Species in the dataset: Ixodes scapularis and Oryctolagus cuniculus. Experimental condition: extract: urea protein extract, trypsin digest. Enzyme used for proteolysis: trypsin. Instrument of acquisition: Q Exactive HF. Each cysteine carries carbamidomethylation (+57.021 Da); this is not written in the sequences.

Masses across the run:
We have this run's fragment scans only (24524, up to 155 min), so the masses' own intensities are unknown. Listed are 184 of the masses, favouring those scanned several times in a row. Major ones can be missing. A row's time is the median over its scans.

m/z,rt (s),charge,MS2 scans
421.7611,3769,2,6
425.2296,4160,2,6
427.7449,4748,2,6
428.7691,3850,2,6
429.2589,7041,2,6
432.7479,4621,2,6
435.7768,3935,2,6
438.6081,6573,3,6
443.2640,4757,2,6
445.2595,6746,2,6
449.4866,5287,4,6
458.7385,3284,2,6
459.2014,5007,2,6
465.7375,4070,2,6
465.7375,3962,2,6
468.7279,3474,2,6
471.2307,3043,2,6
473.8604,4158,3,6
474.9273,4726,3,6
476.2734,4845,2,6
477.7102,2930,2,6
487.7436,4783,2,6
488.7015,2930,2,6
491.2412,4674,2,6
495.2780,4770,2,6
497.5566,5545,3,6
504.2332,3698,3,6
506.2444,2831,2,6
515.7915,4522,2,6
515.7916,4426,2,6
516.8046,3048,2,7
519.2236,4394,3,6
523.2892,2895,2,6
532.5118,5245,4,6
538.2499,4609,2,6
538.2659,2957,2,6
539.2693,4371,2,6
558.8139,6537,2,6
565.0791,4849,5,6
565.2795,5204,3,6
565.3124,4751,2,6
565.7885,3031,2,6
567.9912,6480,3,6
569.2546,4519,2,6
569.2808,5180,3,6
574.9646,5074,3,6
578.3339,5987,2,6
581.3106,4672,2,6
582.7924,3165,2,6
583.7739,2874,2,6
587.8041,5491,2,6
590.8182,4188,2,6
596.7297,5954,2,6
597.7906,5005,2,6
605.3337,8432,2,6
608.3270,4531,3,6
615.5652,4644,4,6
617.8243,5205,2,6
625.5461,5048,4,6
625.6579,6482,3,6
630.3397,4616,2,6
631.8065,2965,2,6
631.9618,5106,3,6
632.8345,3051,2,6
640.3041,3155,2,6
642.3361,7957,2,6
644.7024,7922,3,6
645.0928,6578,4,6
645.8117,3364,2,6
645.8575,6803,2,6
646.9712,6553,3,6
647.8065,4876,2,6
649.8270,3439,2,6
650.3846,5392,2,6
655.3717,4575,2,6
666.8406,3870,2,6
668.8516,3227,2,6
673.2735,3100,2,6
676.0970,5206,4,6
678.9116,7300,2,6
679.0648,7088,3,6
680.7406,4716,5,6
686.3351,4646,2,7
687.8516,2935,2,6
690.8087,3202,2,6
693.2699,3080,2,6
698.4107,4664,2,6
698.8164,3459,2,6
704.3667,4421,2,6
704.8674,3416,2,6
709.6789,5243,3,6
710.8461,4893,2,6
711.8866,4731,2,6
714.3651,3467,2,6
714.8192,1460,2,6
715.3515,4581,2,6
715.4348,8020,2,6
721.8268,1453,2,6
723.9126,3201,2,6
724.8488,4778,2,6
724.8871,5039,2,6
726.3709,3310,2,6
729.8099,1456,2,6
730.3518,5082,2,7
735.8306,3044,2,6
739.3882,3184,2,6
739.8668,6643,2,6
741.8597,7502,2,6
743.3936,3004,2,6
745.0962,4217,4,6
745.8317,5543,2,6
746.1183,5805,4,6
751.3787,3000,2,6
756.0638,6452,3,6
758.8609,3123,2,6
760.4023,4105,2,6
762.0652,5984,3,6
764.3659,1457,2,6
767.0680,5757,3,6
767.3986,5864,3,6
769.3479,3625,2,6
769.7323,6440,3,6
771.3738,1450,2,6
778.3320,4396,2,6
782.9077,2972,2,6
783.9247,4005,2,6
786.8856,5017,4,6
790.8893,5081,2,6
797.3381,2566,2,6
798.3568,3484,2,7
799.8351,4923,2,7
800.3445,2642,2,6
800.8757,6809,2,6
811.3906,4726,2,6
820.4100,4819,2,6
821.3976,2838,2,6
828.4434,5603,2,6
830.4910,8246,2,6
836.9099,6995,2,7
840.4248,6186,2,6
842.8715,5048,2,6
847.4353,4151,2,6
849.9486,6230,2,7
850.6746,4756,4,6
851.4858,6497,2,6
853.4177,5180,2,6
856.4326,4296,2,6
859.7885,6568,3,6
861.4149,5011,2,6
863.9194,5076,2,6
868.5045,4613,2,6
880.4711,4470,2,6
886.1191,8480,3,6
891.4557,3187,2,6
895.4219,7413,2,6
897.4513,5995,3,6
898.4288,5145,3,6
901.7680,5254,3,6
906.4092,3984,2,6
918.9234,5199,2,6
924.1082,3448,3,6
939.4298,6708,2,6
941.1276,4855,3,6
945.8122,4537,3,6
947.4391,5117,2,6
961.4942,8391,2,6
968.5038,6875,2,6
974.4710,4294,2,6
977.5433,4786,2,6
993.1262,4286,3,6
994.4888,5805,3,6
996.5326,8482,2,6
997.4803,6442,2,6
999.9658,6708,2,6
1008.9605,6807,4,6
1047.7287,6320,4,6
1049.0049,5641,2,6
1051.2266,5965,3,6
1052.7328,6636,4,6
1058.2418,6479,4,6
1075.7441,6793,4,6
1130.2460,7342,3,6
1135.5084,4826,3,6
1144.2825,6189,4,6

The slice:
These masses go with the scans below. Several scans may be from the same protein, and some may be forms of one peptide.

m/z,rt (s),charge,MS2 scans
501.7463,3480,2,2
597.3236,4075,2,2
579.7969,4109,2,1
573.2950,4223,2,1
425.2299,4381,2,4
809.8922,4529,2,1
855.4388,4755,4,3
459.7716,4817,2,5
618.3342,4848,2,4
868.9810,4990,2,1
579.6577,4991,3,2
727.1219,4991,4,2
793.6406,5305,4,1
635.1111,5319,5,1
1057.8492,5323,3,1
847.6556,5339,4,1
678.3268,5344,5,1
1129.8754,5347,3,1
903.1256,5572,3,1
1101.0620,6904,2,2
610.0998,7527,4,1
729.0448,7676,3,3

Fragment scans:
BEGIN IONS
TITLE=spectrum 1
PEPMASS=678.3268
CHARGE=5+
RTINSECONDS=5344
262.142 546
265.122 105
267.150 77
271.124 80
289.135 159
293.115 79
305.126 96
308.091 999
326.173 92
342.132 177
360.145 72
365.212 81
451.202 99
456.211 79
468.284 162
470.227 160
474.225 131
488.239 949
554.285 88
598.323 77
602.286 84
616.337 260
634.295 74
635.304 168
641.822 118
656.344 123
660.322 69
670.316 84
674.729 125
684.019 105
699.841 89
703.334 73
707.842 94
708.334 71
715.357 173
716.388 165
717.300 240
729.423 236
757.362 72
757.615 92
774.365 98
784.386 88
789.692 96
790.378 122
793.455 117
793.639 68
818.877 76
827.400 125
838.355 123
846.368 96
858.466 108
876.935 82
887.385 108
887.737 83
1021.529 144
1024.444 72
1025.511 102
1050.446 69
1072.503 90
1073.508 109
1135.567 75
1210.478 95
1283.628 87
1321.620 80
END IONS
Peak labels: y2 = 262.142; internal YE-CO = 265.122; internal CK = 289.135; internal YE = 293.115; internal PED = 342.132; y6++ = 365.212; b4-H2O = 456.211; internal EIKP = 468.284; y4-H2O = 470.227; b4 = 474.225; y4 = 488.239; y5-H2O = 598.323; b5 = 602.286; y5 = 616.337; y10++ = 641.822; prec-H2O^5 = 674.729; y17+++ = 684.019; y11++ = 715.357; b6 = 717.300; y6 = 729.423; b20+++ = 789.692; y13-NH3++ = 818.877; y13++ = 827.400; b7 = 846.368; y7 = 858.466; y14++ = 876.935; y8 = 1021.529; y17++ = 1025.511; b9 = 1050.446; y9 = 1135.567; b10 = 1210.478
Match: TDKEQDEGFCKPSIVSHFFNYEIKPEDK
Assignment confidence: 0.99
Source protein: a variant or close relative of Putative vitellogenin-2 (A0A4D5RG15)

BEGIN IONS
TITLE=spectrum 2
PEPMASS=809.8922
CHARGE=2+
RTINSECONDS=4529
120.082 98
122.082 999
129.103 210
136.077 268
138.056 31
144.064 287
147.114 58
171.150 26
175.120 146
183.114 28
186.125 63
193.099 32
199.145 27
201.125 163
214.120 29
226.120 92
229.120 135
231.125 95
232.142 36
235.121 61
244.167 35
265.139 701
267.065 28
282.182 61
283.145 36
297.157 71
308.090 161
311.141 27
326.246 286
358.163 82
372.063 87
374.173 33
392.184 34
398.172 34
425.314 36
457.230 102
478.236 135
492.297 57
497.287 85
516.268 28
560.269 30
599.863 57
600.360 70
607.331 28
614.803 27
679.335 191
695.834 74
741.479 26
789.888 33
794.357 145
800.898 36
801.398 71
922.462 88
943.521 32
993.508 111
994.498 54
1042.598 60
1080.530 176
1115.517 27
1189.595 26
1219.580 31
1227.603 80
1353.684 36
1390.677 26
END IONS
Peak labels: imm(F) = 120.082; imm(Y) = 136.077; y1 = 175.120; a2 = 201.125; b2 = 229.120; y2 = 232.142; b3-H2O = 374.173; b3 = 392.184; internal YFS = 398.172; internal AKDY = 478.236; y4 = 516.268; y5 = 679.335; y11++ = 695.834; y6 = 794.357; prec-H2O++ = 800.898; y7 = 922.462; y8 = 993.508; y9 = 1080.530; y10 = 1227.603; y11 = 1390.677
Match: EVYFSAKDYFHGR
Assignment confidence: 0.99
Source protein: a variant or close relative of Putative vitellogenin-2 (A0A4D5RG15)

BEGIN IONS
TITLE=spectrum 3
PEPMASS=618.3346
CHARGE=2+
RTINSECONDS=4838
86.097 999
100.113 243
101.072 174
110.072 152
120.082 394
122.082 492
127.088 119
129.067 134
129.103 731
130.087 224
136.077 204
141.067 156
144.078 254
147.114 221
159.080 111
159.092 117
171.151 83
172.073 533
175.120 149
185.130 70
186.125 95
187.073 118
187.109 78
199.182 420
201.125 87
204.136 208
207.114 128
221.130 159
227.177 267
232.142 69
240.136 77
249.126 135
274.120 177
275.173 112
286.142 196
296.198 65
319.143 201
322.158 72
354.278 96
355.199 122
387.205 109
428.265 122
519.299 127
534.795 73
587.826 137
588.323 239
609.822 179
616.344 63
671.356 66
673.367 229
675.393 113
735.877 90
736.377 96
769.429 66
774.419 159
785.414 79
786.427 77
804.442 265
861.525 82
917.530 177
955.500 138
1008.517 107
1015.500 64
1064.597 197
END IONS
Peak labels: imm(L/I) = 86.097; imm(Q) = 101.072; imm(F) = 120.082; y1-H2O = 129.103; y1-NH3 = 130.087; a1 = 144.078; y1 = 147.114; b1 = 172.073; y2-H2O = 186.125; y2-NH3 = 187.109; y2 = 204.136; y3 = 275.173; b2 = 319.143; y5 = 519.299; prec-NH3++ = 609.822; y6 = 675.393; y7-H2O = 786.427; y7 = 804.442; y8 = 917.530; b8-NH3 = 1015.500; y9 = 1064.597
Match: [Carbamyl]-QFIERPFAGK
Assignment confidence: 0.90
Source protein: a variant or close relative of Putative vitellogenin-2 (A0A4D5RG15)

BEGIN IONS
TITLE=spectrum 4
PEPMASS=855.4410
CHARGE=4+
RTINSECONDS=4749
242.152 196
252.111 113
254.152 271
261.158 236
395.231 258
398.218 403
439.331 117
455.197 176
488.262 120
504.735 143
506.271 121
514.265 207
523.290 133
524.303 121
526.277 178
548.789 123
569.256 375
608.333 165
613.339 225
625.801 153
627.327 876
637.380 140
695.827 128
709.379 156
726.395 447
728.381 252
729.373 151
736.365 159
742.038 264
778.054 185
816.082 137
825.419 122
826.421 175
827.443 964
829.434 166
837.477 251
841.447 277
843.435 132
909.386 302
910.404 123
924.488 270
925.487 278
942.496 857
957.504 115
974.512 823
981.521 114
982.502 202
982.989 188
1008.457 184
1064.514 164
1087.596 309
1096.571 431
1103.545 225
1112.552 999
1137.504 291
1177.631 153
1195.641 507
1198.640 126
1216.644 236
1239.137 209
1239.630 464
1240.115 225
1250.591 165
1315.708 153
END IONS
Peak labels: internal HN = 252.111; internal PGV = 254.152; y2 = 261.158; y3 = 398.218; b5 = 514.265; y4 = 526.277; b11++ = 548.789; b6 = 613.339; y5 = 627.327; y6 = 726.395; b14++ = 728.381; y19+++ = 742.038; b22+++ = 778.054; y22+++ = 826.421; y7 = 827.443; b8 = 841.447; b9-H2O = 924.488; b9-H2O 13C = 925.487; b9 = 942.496; y8 = 974.512; y9 = 1087.596; b11 = 1096.571; y19-H2O++ = 1103.545; y19++ = 1112.552; b12-H2O = 1177.631; b12 = 1195.641; y10-H2O = 1198.640; y10 = 1216.644; y11 = 1315.708
Match: VDGNKVDLTPGVPYSHTAHDVELFTVTQHNK
Assignment confidence: 0.99
Source protein: a variant or close relative of Putative vitellogenin-2 (A0A4D5RG15)

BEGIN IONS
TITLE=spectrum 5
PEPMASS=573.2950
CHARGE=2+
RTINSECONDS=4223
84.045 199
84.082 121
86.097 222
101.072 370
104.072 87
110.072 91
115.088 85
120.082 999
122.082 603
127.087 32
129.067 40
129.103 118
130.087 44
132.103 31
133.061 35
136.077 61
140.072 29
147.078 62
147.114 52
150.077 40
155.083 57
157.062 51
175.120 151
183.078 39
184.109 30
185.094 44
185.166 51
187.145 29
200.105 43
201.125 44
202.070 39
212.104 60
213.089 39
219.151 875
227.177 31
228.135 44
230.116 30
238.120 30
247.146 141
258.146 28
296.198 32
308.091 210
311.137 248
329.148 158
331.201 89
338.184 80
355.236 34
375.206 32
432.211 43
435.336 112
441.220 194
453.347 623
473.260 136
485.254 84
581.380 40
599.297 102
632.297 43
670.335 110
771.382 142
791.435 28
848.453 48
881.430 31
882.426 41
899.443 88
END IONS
Peak labels: imm(Q-NH3) = 84.045; imm(Q) = 101.072; imm(F) = 120.082; imm(Y) = 136.077; y1 = 175.120; a2 = 219.151; b2 = 247.146; y2 = 338.184; b3 = 375.206; y7-H2O++ = 441.220; y3 = 485.254; y4 = 599.297; y5 = 670.335; y6 = 771.382; y7-H2O = 881.430; y7 = 899.443
Match: FVQTANFYR
Assignment confidence: 0.99
Source protein: a variant or close relative of Putative vitellogenin-2 (A0A4D5RG15)

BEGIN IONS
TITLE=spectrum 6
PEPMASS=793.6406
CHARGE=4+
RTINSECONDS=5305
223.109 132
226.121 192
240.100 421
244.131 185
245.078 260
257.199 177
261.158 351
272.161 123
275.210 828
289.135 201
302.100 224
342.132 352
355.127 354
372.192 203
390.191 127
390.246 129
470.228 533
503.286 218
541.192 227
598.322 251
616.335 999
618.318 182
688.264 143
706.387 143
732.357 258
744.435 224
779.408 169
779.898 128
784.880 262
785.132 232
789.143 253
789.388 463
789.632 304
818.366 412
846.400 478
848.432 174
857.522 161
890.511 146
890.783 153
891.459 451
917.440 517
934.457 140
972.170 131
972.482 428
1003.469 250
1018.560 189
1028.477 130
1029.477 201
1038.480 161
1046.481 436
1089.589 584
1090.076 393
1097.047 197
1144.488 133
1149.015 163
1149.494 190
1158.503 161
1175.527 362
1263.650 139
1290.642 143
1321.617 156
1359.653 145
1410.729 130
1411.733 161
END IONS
Peak labels: b2-H2O = 240.100; y2-H2O = 257.199; y2 = 275.210; internal DEG = 302.100; internal PED = 342.132; b3-H2O = 355.127; internal KPED = 470.228; b5-H2O = 541.192; y5-H2O = 598.322; y5 = 616.335; b6-H2O = 688.264; y6 = 744.435; y12++ = 779.408; prec-H2O++++ = 789.143; prec-NH3++++ = 789.388; prec-NH3++++ 13C = 789.632; y7 = 857.522; y22+++ = 890.783; y14++ = 891.459; y18++ = 1089.589; b19-H2O++ = 1149.015; b19-NH3++ = 1149.494; y10 = 1263.650; y11 = 1410.729; y11 13C = 1411.733
Match: EQDEGFCKPSIVSHFFNYEIKPEDKK
Assignment confidence: 0.90
Source protein: a variant or close relative of Putative vitellogenin-2 (A0A4D5RG15)

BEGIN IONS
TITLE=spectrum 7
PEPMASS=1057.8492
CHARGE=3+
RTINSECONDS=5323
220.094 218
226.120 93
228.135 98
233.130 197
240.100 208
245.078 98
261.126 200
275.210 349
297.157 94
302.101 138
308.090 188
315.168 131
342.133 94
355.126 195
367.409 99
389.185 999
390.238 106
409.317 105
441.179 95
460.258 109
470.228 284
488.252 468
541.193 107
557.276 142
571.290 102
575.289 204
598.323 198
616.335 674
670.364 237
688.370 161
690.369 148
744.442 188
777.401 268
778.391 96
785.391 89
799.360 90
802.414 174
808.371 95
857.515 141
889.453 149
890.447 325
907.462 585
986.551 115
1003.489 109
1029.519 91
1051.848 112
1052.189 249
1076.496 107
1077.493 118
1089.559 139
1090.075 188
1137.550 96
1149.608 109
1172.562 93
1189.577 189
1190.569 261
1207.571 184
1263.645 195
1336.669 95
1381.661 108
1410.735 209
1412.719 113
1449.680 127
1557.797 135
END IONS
Same neutral mass as scan 6, in a different charge state and at about the same time. Recurring here: that scan's y2, y5, y7, y10 and y11.
Peak labels: b2-H2O = 240.100; y2 = 275.210; internal DEG = 302.101; internal PED = 342.133; b3-H2O = 355.126; y3 = 390.238; internal KPED = 470.228; b5-H2O = 541.193; y5-H2O = 598.323; y5 = 616.335; b14-NH3++ = 799.360; y7 = 857.515; y8 = 986.551; prec-H2O+++ = 1051.848; prec-H2O+++ 13C = 1052.189; y18++ = 1089.559; y9 = 1149.608; y10 = 1263.645; y11 = 1410.735; y12 = 1557.797
Match: EQDEGFCKPSIVSHFFNYEIKPEDKK
Assignment confidence: 0.90
Source protein: a variant or close relative of Putative vitellogenin-2 (A0A4D5RG15)

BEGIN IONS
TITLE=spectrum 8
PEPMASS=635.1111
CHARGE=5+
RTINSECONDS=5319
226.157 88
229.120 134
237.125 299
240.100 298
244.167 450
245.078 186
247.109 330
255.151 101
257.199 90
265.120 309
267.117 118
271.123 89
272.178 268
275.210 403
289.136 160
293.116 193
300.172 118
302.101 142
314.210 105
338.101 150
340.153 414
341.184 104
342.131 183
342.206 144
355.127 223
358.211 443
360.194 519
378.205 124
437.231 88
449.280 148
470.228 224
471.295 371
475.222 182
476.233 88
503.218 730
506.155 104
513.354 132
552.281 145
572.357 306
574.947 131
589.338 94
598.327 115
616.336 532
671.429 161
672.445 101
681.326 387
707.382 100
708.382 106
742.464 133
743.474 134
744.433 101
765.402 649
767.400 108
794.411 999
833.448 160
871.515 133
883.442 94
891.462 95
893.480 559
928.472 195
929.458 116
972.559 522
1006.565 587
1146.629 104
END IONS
The same neutral mass as scan 6, at another charge and at about the same time. Recurring here: that scan's y2, y5, y6 and y14++.
Peak labels: b2-H2O = 240.100; y2-H2O = 257.199; y2 = 275.210; b3-H2O = 355.127; y5-H2O = 598.327; y5 = 616.336; y6 = 744.433; y14++ = 891.462
Match: EQDEGFCKPSIVSHFFNYEIKPEDKK
Assignment confidence: 0.60
Source protein: a variant or close relative of Putative vitellogenin-2 (A0A4D5RG15), if the peptide is right

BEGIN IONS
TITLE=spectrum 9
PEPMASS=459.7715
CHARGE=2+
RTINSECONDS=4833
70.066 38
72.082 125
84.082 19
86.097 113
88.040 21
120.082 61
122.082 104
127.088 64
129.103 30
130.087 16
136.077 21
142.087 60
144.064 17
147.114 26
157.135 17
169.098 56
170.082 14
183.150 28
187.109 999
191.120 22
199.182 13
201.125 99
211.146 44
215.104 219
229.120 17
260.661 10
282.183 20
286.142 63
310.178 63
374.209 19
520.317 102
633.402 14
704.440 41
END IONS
Peak labels: imm(P) = 70.066; imm(V) = 72.082; imm(K-NH3) = 84.082; imm(L/I) = 86.097; a1 = 88.040; y1-H2O = 129.103; y1-NH3 = 130.087; imm(Y) = 136.077; y1 = 147.114; internal LP-CO = 183.150; a2 = 187.109; internal LP = 211.146; b2 = 215.104; y4++ = 260.661; internal ALP = 282.183; b3 = 286.142; y2 = 310.178; internal PLY = 374.209; y4 = 520.317; y5 = 633.402; y6 = 704.440
Match: DVALPLYK
Assignment confidence: 0.99
Source protein: a variant or close relative of Putative vitellogenin-2 (A0A4D5RG15)

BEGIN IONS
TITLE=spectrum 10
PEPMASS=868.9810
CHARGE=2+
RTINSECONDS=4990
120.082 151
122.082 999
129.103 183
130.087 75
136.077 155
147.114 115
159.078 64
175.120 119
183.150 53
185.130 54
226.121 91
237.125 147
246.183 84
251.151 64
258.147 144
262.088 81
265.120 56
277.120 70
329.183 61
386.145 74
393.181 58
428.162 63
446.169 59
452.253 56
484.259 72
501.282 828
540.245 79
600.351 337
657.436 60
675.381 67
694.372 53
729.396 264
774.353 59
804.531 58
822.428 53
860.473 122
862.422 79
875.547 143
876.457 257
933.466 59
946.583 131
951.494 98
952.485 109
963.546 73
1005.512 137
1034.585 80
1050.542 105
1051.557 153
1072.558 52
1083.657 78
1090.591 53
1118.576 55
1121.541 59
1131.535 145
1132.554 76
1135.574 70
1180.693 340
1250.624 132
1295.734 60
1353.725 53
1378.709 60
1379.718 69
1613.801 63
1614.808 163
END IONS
Peak labels: imm(F) = 120.082; y1-H2O = 129.103; y1-NH3 = 130.087; y1 = 147.114; b2 = 159.078; y2 = 246.183; b3 = 258.147; b4 = 329.183; b6-NH3 = 540.245; y6 = 657.436; b8-NH3 = 774.353; prec-NH3++ = 860.473; b9 = 862.422; y8 = 875.547; b10 = 933.466; y9 = 946.583; y11 = 1180.693; b13 = 1250.624; b14 = 1378.709; b14 13C = 1379.718
Match: SAVANNPHAAFGLQLVK
Assignment confidence: 0.99
Source protein: a variant or close relative of Putative vitellogenin-2 (A0A4D5RG15)

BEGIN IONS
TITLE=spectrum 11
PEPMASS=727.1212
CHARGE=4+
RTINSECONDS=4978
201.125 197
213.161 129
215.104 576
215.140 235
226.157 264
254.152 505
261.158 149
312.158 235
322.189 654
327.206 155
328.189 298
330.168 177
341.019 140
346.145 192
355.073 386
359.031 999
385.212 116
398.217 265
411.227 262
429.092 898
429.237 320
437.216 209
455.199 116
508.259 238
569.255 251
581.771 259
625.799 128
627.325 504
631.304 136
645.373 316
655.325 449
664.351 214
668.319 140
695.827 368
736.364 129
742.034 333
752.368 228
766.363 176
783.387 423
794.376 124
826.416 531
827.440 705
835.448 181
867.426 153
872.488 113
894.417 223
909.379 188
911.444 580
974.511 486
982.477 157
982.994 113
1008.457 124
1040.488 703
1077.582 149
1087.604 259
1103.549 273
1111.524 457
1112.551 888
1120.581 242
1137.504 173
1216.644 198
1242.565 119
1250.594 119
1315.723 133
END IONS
Relative to scan 4, this peptide measures about 513.28 Da lighter. Shared peaks include that scan's y5, y7, y8, y9, y10, y19++, y19+++ and y22+++.
Peak labels: b2 = 215.104; internal PGV = 254.152; y2 = 261.158; internal DLT-H2O = 312.158; b3 = 328.189; internal DLT = 330.168; y3 = 398.217; b4-H2O = 411.227; b4 = 429.237; y5 = 627.325; y17+++ = 655.325; y19+++ = 742.034; y22+++ = 826.416; y7 = 827.440; y8 = 974.511; y9 = 1087.604; y19-H2O++ = 1103.549; y19++ = 1112.551; y10 = 1216.644
Match: VDLTPGVPYSHTAHDVELFTVTQHNK
Assignment confidence: 0.99
Source protein: a variant or close relative of Putative vitellogenin-2 (A0A4D5RG15)

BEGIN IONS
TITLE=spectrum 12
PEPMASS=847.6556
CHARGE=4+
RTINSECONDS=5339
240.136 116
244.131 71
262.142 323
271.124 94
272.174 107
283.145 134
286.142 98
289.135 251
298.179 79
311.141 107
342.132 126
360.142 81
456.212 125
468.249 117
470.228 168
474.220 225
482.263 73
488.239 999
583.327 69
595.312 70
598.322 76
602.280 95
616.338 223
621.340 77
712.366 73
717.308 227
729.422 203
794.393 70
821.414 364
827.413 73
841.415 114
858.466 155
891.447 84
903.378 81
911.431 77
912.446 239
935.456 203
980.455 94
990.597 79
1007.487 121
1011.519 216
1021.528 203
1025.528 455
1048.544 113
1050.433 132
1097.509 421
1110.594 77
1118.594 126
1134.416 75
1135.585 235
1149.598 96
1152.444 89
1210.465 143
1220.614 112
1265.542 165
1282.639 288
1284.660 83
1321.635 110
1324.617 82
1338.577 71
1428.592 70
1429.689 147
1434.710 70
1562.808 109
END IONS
The same neutral mass as scan 1, at another charge and at about the same time. Shared peaks include scan 1's y4, y5, y6, y7, y8, y9, y13++ and y17++.
Peak labels: y2-H2O = 244.131; y2 = 262.142; internal CK = 289.135; internal PSI = 298.179; internal PED = 342.132; b4-H2O = 456.212; y4-H2O = 470.228; b4 = 474.220; y4 = 488.239; y5-H2O = 598.322; b5 = 602.280; y5 = 616.338; internal PSIVSH = 621.340; b6 = 717.308; y6 = 729.422; y13++ = 827.413; y7 = 858.466; b8 = 903.378; b16++ = 911.431; y8 = 1021.528; y17++ = 1025.528; b9 = 1050.433; y9 = 1135.585; b10 = 1210.465; y10 = 1282.639; b11 = 1338.577; y11 = 1429.689
Match: TDKEQDEGFCKPSIVSHFFNYEIKPEDK
Assignment confidence: 0.99
Source protein: a variant or close relative of Putative vitellogenin-2 (A0A4D5RG15)

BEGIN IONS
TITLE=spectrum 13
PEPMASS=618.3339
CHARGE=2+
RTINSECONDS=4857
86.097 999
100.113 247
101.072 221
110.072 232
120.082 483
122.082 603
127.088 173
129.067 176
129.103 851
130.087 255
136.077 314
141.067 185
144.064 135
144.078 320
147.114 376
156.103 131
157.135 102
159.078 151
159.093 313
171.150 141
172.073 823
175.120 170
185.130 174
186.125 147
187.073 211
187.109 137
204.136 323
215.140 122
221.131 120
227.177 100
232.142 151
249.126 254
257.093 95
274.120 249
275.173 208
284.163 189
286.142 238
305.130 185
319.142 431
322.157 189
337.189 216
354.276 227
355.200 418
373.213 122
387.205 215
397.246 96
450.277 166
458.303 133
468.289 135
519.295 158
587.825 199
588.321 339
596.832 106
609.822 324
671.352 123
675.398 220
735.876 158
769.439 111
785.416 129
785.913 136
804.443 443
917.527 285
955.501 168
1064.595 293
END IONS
The same precursor as scan 3 and at about the same time. Shared peaks include that scan's y1, y2, y3, y5, y6, y7, y8 and y9.
Peak labels: imm(L/I) = 86.097; imm(Q) = 101.072; imm(F) = 120.082; y1-H2O = 129.103; y1-NH3 = 130.087; a1 = 144.078; y1 = 147.114; b1 = 172.073; y2-H2O = 186.125; y2-NH3 = 187.109; y2 = 204.136; y3 = 275.173; b2 = 319.142; y5 = 519.295; prec-NH3++ = 609.822; y6 = 675.398; y7 = 804.443; y8 = 917.527; y9 = 1064.595
Match: [Carbamyl]-QFIERPFAGK
Assignment confidence: 0.90
Source protein: a variant or close relative of Putative vitellogenin-2 (A0A4D5RG15)

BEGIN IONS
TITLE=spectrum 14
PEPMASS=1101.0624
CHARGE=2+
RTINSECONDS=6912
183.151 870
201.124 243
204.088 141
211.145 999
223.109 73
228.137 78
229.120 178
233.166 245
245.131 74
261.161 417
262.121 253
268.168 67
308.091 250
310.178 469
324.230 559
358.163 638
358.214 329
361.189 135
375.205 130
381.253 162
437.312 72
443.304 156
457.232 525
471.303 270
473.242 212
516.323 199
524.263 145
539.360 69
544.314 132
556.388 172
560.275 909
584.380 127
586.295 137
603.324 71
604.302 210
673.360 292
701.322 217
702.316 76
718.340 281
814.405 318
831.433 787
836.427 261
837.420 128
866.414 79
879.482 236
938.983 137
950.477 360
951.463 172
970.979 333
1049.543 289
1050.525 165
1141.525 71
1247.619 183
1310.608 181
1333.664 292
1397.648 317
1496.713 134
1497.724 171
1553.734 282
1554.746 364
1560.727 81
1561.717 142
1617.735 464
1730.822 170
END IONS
Peak labels: a2 = 233.166; b2 = 261.161; y2 = 310.178; internal PLL = 324.230; b3 = 358.214; internal PLLG = 381.253; a4 = 443.304; b4 = 471.303; y3 = 473.242; internal PLLGY = 544.314; a5 = 556.388; y4 = 560.275; b5 = 584.380; y5 = 673.360; y6 = 836.427; y16-CH4SO++ = 938.983; y7 = 950.477; y16++ = 970.979; y8 = 1049.543; y10 = 1310.608; y11 = 1397.648; y12-CH4SO = 1496.713; y12-CH4SO 13C = 1497.724; y13-CH4SO = 1553.734; y13-CH4SO 13C = 1554.746; y12 = 1560.727; y12 13C = 1561.717; y13 = 1617.735; y14 = 1730.822
Match: IFPLLGYSNM[Oxidation]VNYISYYK
Assignment confidence: 0.99
Source protein: a variant or close relative of Putative vitellogenin-2 (A0A4D5RG15)

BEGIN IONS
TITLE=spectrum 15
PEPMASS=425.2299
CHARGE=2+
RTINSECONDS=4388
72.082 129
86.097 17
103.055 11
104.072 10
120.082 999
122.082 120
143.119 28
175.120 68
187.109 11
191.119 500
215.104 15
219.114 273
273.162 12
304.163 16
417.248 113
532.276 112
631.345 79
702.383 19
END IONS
Peak labels: imm(V) = 72.082; imm(L/I) = 86.097; imm(F) = 120.082; y1 = 175.120; internal VD-CO = 187.109; a2 = 191.119; internal VD = 215.104; b2 = 219.114; y2 = 304.163; y3 = 417.248; y4 = 532.276; y5 = 631.345; y6 = 702.383
Match: FAVDLER
Assignment confidence: 0.99
Source protein: a variant or close relative of Putative vitellogenin-2 (A0A4D5RG15)

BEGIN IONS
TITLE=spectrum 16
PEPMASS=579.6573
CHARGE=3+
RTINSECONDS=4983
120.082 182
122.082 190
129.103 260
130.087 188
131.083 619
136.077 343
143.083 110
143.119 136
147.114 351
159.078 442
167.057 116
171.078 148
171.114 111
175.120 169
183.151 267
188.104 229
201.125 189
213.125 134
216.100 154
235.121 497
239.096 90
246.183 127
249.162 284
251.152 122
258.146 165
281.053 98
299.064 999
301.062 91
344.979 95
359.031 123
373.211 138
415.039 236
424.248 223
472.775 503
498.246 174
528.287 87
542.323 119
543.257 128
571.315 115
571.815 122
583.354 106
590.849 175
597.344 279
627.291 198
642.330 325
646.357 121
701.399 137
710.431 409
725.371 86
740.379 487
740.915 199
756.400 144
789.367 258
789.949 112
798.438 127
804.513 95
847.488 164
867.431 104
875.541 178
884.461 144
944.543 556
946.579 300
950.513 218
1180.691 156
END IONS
The same neutral mass as scan 10, in a different charge state and at about the same time. Shared peaks include that scan's b2, b3, y1, y2, y8, y9 and y11.
Peak labels: imm(F) = 120.082; y1-H2O = 129.103; y1-NH3 = 130.087; a2 = 131.083; y1 = 147.114; b2 = 159.078; y2 = 246.183; b3 = 258.146; y10++ = 542.323; y11++ = 590.849; y15++ = 789.949; y8 = 875.541; y9 = 946.579; y11 = 1180.691
Match: SAVANNPHAAFGLQLVK
Assignment confidence: 0.99
Source protein: a variant or close relative of Putative vitellogenin-2 (A0A4D5RG15)

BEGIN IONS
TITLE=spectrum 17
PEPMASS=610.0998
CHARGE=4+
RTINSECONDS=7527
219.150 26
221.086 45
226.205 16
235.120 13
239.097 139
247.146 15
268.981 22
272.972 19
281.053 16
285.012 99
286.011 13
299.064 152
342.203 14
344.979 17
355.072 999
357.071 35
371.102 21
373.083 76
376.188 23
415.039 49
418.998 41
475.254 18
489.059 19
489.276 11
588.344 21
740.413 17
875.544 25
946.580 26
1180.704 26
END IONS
Compared with scan 16, this peptide measures about 700.42 Da heavier. Shared peaks include that scan's y8, y9 and y11.
Peak labels: a2 = 219.150; b2 = 247.146; b4 = 475.254; b5 = 588.344; y14++ = 740.413; y8 = 875.544; y9 = 946.580; y11 = 1180.704
Match: VFLDLLSAVANNPHAAFGLQLVK
Assignment confidence: 0.90
Source protein: a variant or close relative of Putative vitellogenin-2 (A0A4D5RG15)

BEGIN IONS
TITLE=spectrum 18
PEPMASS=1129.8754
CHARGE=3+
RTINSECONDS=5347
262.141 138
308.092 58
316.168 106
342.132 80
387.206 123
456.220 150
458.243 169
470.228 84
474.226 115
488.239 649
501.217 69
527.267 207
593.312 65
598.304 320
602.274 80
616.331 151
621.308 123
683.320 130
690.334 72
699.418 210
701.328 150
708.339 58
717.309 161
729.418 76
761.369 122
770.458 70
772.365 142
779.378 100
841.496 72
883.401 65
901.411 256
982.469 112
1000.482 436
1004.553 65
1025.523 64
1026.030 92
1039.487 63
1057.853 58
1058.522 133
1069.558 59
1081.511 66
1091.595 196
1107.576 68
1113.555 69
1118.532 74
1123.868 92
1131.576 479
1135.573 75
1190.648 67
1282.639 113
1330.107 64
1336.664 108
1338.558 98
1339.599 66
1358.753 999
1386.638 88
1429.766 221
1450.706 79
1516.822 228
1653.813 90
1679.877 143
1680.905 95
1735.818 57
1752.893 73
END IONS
Same neutral mass as scan 1, at another charge and at about the same time. Recurring here: that scan's b5, b6, y2, y4, y5, y6, y9 and y17++.
Peak labels: y2 = 262.141; internal PED = 342.132; b4-H2O = 456.220; y4-H2O = 470.228; b4 = 474.226; y4 = 488.239; b5 = 602.274; y5 = 616.331; b6 = 717.309; y6 = 729.418; y17++ = 1025.523; y17++ 13C = 1026.030; y26+++ = 1057.853; y9-NH3 = 1118.532; prec-H2O+++ = 1123.868; y9 = 1135.573; y10 = 1282.639; b22++ = 1330.107; b11 = 1338.558; b23++ = 1386.638; b24++ = 1450.706; y13 = 1653.813; y14-NH3 = 1735.818; y14 = 1752.893
Match: TDKEQDEGFCKPSIVSHFFNYEIKPEDK
Assignment confidence: 0.90
Source protein: a variant or close relative of Putative vitellogenin-2 (A0A4D5RG15)

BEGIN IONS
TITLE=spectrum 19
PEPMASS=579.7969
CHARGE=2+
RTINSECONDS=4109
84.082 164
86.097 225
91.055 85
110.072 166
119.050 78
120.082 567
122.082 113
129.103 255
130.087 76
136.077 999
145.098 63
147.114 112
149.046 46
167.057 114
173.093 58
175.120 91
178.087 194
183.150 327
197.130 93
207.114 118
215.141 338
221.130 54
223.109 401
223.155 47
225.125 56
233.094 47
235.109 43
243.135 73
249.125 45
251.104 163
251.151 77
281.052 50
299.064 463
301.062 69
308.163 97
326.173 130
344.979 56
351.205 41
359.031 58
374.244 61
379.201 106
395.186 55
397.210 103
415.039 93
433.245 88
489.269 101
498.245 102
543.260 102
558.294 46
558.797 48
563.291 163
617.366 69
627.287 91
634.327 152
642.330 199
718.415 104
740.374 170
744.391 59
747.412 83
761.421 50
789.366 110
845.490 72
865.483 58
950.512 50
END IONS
Peak labels: nothing assigned
Match: none found

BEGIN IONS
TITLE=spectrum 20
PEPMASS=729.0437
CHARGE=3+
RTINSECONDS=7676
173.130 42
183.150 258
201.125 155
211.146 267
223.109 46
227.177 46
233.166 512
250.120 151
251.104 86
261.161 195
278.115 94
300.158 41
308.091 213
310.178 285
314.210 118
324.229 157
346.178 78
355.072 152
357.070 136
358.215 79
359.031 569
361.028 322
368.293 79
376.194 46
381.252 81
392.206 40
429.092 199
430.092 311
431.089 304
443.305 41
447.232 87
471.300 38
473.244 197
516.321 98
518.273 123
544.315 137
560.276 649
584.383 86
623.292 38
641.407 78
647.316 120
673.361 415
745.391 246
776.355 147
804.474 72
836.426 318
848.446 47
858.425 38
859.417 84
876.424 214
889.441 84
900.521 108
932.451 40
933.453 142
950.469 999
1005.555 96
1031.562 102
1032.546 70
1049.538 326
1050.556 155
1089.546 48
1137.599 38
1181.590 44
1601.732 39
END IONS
Relative to scan 14, the neutral mass is about 16.00 Da lighter. The peaks in common include scan 14's b5, y2, y3, y4, y5, y6, y7 and y8. Shifted by that mass: scan 14's y13 to 1601.732.
Peak labels: internal IS-CO = 173.130; internal PL-CO = 183.150; internal IS = 201.125; internal PL = 211.146; internal YS-CO = 223.109; internal LL = 227.177; a2 = 233.166; internal NY-CO = 250.120; internal YS = 251.104; b2 = 261.161; internal NY = 278.115; y2 = 310.178; internal PLL = 324.229; b3 = 358.215; internal PLLG = 381.252; a4 = 443.305; b4 = 471.300; y3 = 473.244; internal PLLGY = 544.315; y4 = 560.276; b5 = 584.383; b6 = 641.407; y5 = 673.361; b7 = 804.474; y6 = 836.426; y7-H2O = 932.451; y7 = 950.469; b9 = 1005.555; y8 = 1049.538; y13 = 1601.732
Match: IFPLLGYSNMVNYISYYK
Assignment confidence: 0.99
Source protein: a variant or close relative of Putative vitellogenin-2 (A0A4D5RG15)

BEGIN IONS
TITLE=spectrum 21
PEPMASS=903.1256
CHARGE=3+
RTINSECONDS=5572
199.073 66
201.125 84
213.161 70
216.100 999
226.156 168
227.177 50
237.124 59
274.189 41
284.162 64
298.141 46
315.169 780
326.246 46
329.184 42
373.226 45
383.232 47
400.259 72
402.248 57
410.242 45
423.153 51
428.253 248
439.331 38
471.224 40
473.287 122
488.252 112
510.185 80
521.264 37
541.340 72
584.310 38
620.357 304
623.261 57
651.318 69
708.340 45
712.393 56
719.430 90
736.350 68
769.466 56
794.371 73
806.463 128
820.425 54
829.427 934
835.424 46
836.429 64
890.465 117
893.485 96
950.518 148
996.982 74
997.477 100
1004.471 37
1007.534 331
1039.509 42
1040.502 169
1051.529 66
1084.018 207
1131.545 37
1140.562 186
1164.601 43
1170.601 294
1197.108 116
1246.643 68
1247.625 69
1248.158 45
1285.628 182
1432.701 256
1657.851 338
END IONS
Peak labels: b2-NH3 = 199.073; internal LS = 201.125; internal VI = 213.161; b2 = 216.100; internal PK = 226.156; internal IL = 227.177; y2 = 274.189; b3-NH3 = 298.141; b3 = 315.169; internal VIL = 326.246; internal PKF = 373.226; a4 = 400.259; y3 = 402.248; b4-H2O = 410.242; internal SGYD = 423.153; b4 = 428.253; y4 = 473.287; internal DPKF = 488.252; b5 = 541.340; y5 = 620.357; internal PKFDY = 651.318; y13-NH3++ = 708.340; y6 = 719.430; y7 = 806.463; y15-H2O++ = 820.425; y15++ = 829.427; y8 = 893.485; y9 = 950.518; y18++ = 996.982; y18++ 13C = 997.477; y10 = 1007.534; y19++ = 1040.502; y20++ = 1084.018; y21-H2O++ = 1131.545; y21++ = 1140.562; y11 = 1170.601; y22++ = 1197.108; y23++ = 1246.643; y12 = 1285.628; y13 = 1432.701; y15 = 1657.851
Match: SQVILSSGYDPKFDYGGSSVFAQVR
Assignment confidence: 0.99
Source protein: a variant or close relative of Putative vitellogenin-2 (A0A4D5RG15)

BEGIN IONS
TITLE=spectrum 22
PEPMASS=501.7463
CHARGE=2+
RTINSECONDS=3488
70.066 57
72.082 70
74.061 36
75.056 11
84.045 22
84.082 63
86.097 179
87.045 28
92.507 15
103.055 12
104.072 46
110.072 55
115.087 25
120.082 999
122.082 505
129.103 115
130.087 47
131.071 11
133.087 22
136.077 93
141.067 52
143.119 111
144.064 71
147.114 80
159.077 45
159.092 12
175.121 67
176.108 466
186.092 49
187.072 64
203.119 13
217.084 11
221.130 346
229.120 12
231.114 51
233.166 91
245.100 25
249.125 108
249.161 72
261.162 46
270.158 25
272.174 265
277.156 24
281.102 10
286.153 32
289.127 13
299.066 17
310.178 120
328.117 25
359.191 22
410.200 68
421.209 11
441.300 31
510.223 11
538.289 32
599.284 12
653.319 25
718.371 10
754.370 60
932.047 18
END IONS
Peak labels: imm(V) = 72.082; imm(T) = 74.061; imm(E-H2O) = 84.045; imm(K-NH3) = 84.082; imm(F) = 120.082; y1-H2O = 129.103; y1-NH3 = 130.087; imm(Y) = 136.077; y1 = 147.114; internal TD = 217.084; a2 = 221.130; internal VE = 229.120; b2-H2O = 231.114; b2 = 249.125; y2 = 310.178; y3-H2O = 421.209; y4 = 538.289; y5 = 653.319; y6 = 754.370
Match: FTTDVEYK
Assignment confidence: 0.99
Source protein: a variant or close relative of Putative vitellogenin-2 (A0A4D5RG15)

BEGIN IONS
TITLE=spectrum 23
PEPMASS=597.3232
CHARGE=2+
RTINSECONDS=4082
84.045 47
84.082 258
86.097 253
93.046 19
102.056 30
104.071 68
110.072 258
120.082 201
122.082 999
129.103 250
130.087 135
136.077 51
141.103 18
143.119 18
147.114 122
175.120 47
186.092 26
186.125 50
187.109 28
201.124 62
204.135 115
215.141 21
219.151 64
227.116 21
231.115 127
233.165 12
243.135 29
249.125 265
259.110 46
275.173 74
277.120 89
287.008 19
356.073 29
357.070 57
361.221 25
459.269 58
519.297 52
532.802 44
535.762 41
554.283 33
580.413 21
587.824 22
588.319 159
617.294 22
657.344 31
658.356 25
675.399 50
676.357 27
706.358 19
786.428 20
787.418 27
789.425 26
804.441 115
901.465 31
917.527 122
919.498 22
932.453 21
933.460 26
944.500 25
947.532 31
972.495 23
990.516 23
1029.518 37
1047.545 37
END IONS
Compared with scan 13, this peptide measures about 42.02 Da lighter. Shared peaks include scan 13's y1, y2, y3, y5, y6, y7 and y8. Moved by the same mass: scan 13's b2 to 277.120.
Peak labels: imm(E-H2O) = 84.045; imm(K-NH3) = 84.082; imm(L/I) = 86.097; a1 = 102.056; imm(F) = 120.082; y1-H2O = 129.103; y1-NH3 = 130.087; y1 = 147.114; y2-H2O = 186.125; y2-NH3 = 187.109; y2 = 204.135; internal IE-CO = 215.141; internal IE = 243.135; a2 = 249.125; b2-H2O = 259.110; y3 = 275.173; b2 = 277.120; y8++ = 459.269; y5 = 519.297; y9++ = 532.802; prec-H2O++ = 588.319; b5-H2O = 657.344; y6 = 675.399; y7-H2O = 786.428; y7-NH3 = 787.418; y7 = 804.441; b7-H2O = 901.465; y8 = 917.527; b8-H2O = 972.495; b8 = 990.516; b9-H2O = 1029.518; b9 = 1047.545
Match: Q[Deamidated]FIERPFAGK
Assignment confidence: 0.99
Source protein: a variant or close relative of Putative vitellogenin-2 (A0A4D5RG15)

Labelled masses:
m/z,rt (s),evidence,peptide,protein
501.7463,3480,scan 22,FTTDVEYK,a variant or close relative of Putative vitellogenin-2 (A0A4D5RG15)
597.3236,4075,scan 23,Q[Deamidated]FIERPFAGK,a variant or close relative of Putative vitellogenin-2 (A0A4D5RG15)
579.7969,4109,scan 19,unknown,-
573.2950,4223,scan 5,FVQTANFYR,a variant or close relative of Putative vitellogenin-2 (A0A4D5RG15)
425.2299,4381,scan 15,FAVDLER,a variant or close relative of Putative vitellogenin-2 (A0A4D5RG15)
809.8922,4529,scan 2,EVYFSAKDYFHGR,a variant or close relative of Putative vitellogenin-2 (A0A4D5RG15)
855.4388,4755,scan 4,VDGNKVDLTPGVPYSHTAHDVELFTVTQHNK,a variant or close relative of Putative vitellogenin-2 (A0A4D5RG15)
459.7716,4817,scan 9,DVALPLYK,a variant or close relative of Putative vitellogenin-2 (A0A4D5RG15)
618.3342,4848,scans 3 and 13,[Carbamyl]-QFIERPFAGK,a variant or close relative of Putative vitellogenin-2 (A0A4D5RG15)
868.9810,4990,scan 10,SAVANNPHAAFGLQLVK,a variant or close relative of Putative vitellogenin-2 (A0A4D5RG15)
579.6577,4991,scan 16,SAVANNPHAAFGLQLVK,a variant or close relative of Putative vitellogenin-2 (A0A4D5RG15)
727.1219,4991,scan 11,VDLTPGVPYSHTAHDVELFTVTQHNK,a variant or close relative of Putative vitellogenin-2 (A0A4D5RG15)
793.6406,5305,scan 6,EQDEGFCKPSIVSHFFNYEIKPEDKK,a variant or close relative of Putative vitellogenin-2 (A0A4D5RG15)
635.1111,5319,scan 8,EQDEGFCKPSIVSHFFNYEIKPEDKK (uncertain),"a variant or close relative of Putative vitellogenin-2 (A0A4D5RG15), if the peptide is right"
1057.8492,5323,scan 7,EQDEGFCKPSIVSHFFNYEIKPEDKK,a variant or close relative of Putative vitellogenin-2 (A0A4D5RG15)
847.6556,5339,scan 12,TDKEQDEGFCKPSIVSHFFNYEIKPEDK,a variant or close relative of Putative vitellogenin-2 (A0A4D5RG15)
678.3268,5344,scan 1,TDKEQDEGFCKPSIVSHFFNYEIKPEDK,a variant or close relative of Putative vitellogenin-2 (A0A4D5RG15)
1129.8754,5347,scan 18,TDKEQDEGFCKPSIVSHFFNYEIKPEDK,a variant or close relative of Putative vitellogenin-2 (A0A4D5RG15)
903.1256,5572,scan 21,SQVILSSGYDPKFDYGGSSVFAQVR,a variant or close relative of Putative vitellogenin-2 (A0A4D5RG15)
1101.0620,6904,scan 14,IFPLLGYSNM[Oxidation]VNYISYYK,a variant or close relative of Putative vitellogenin-2 (A0A4D5RG15)
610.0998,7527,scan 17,VFLDLLSAVANNPHAAFGLQLVK,a variant or close relative of Putative vitellogenin-2 (A0A4D5RG15)
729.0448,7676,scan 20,IFPLLGYSNMVNYISYYK,a variant or close relative of Putative vitellogenin-2 (A0A4D5RG15)

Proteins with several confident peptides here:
- Scans 1, 2, 3, 4, 5, 6, 7, 9, 10, 11, 12, 13, 14, 15, 16, 17, 18, 20, 21, 22 and 23: 14 peptides of Putative vitellogenin-2 (A0A4D5RG15) or of its close relatives. Scan 8 may belong here too.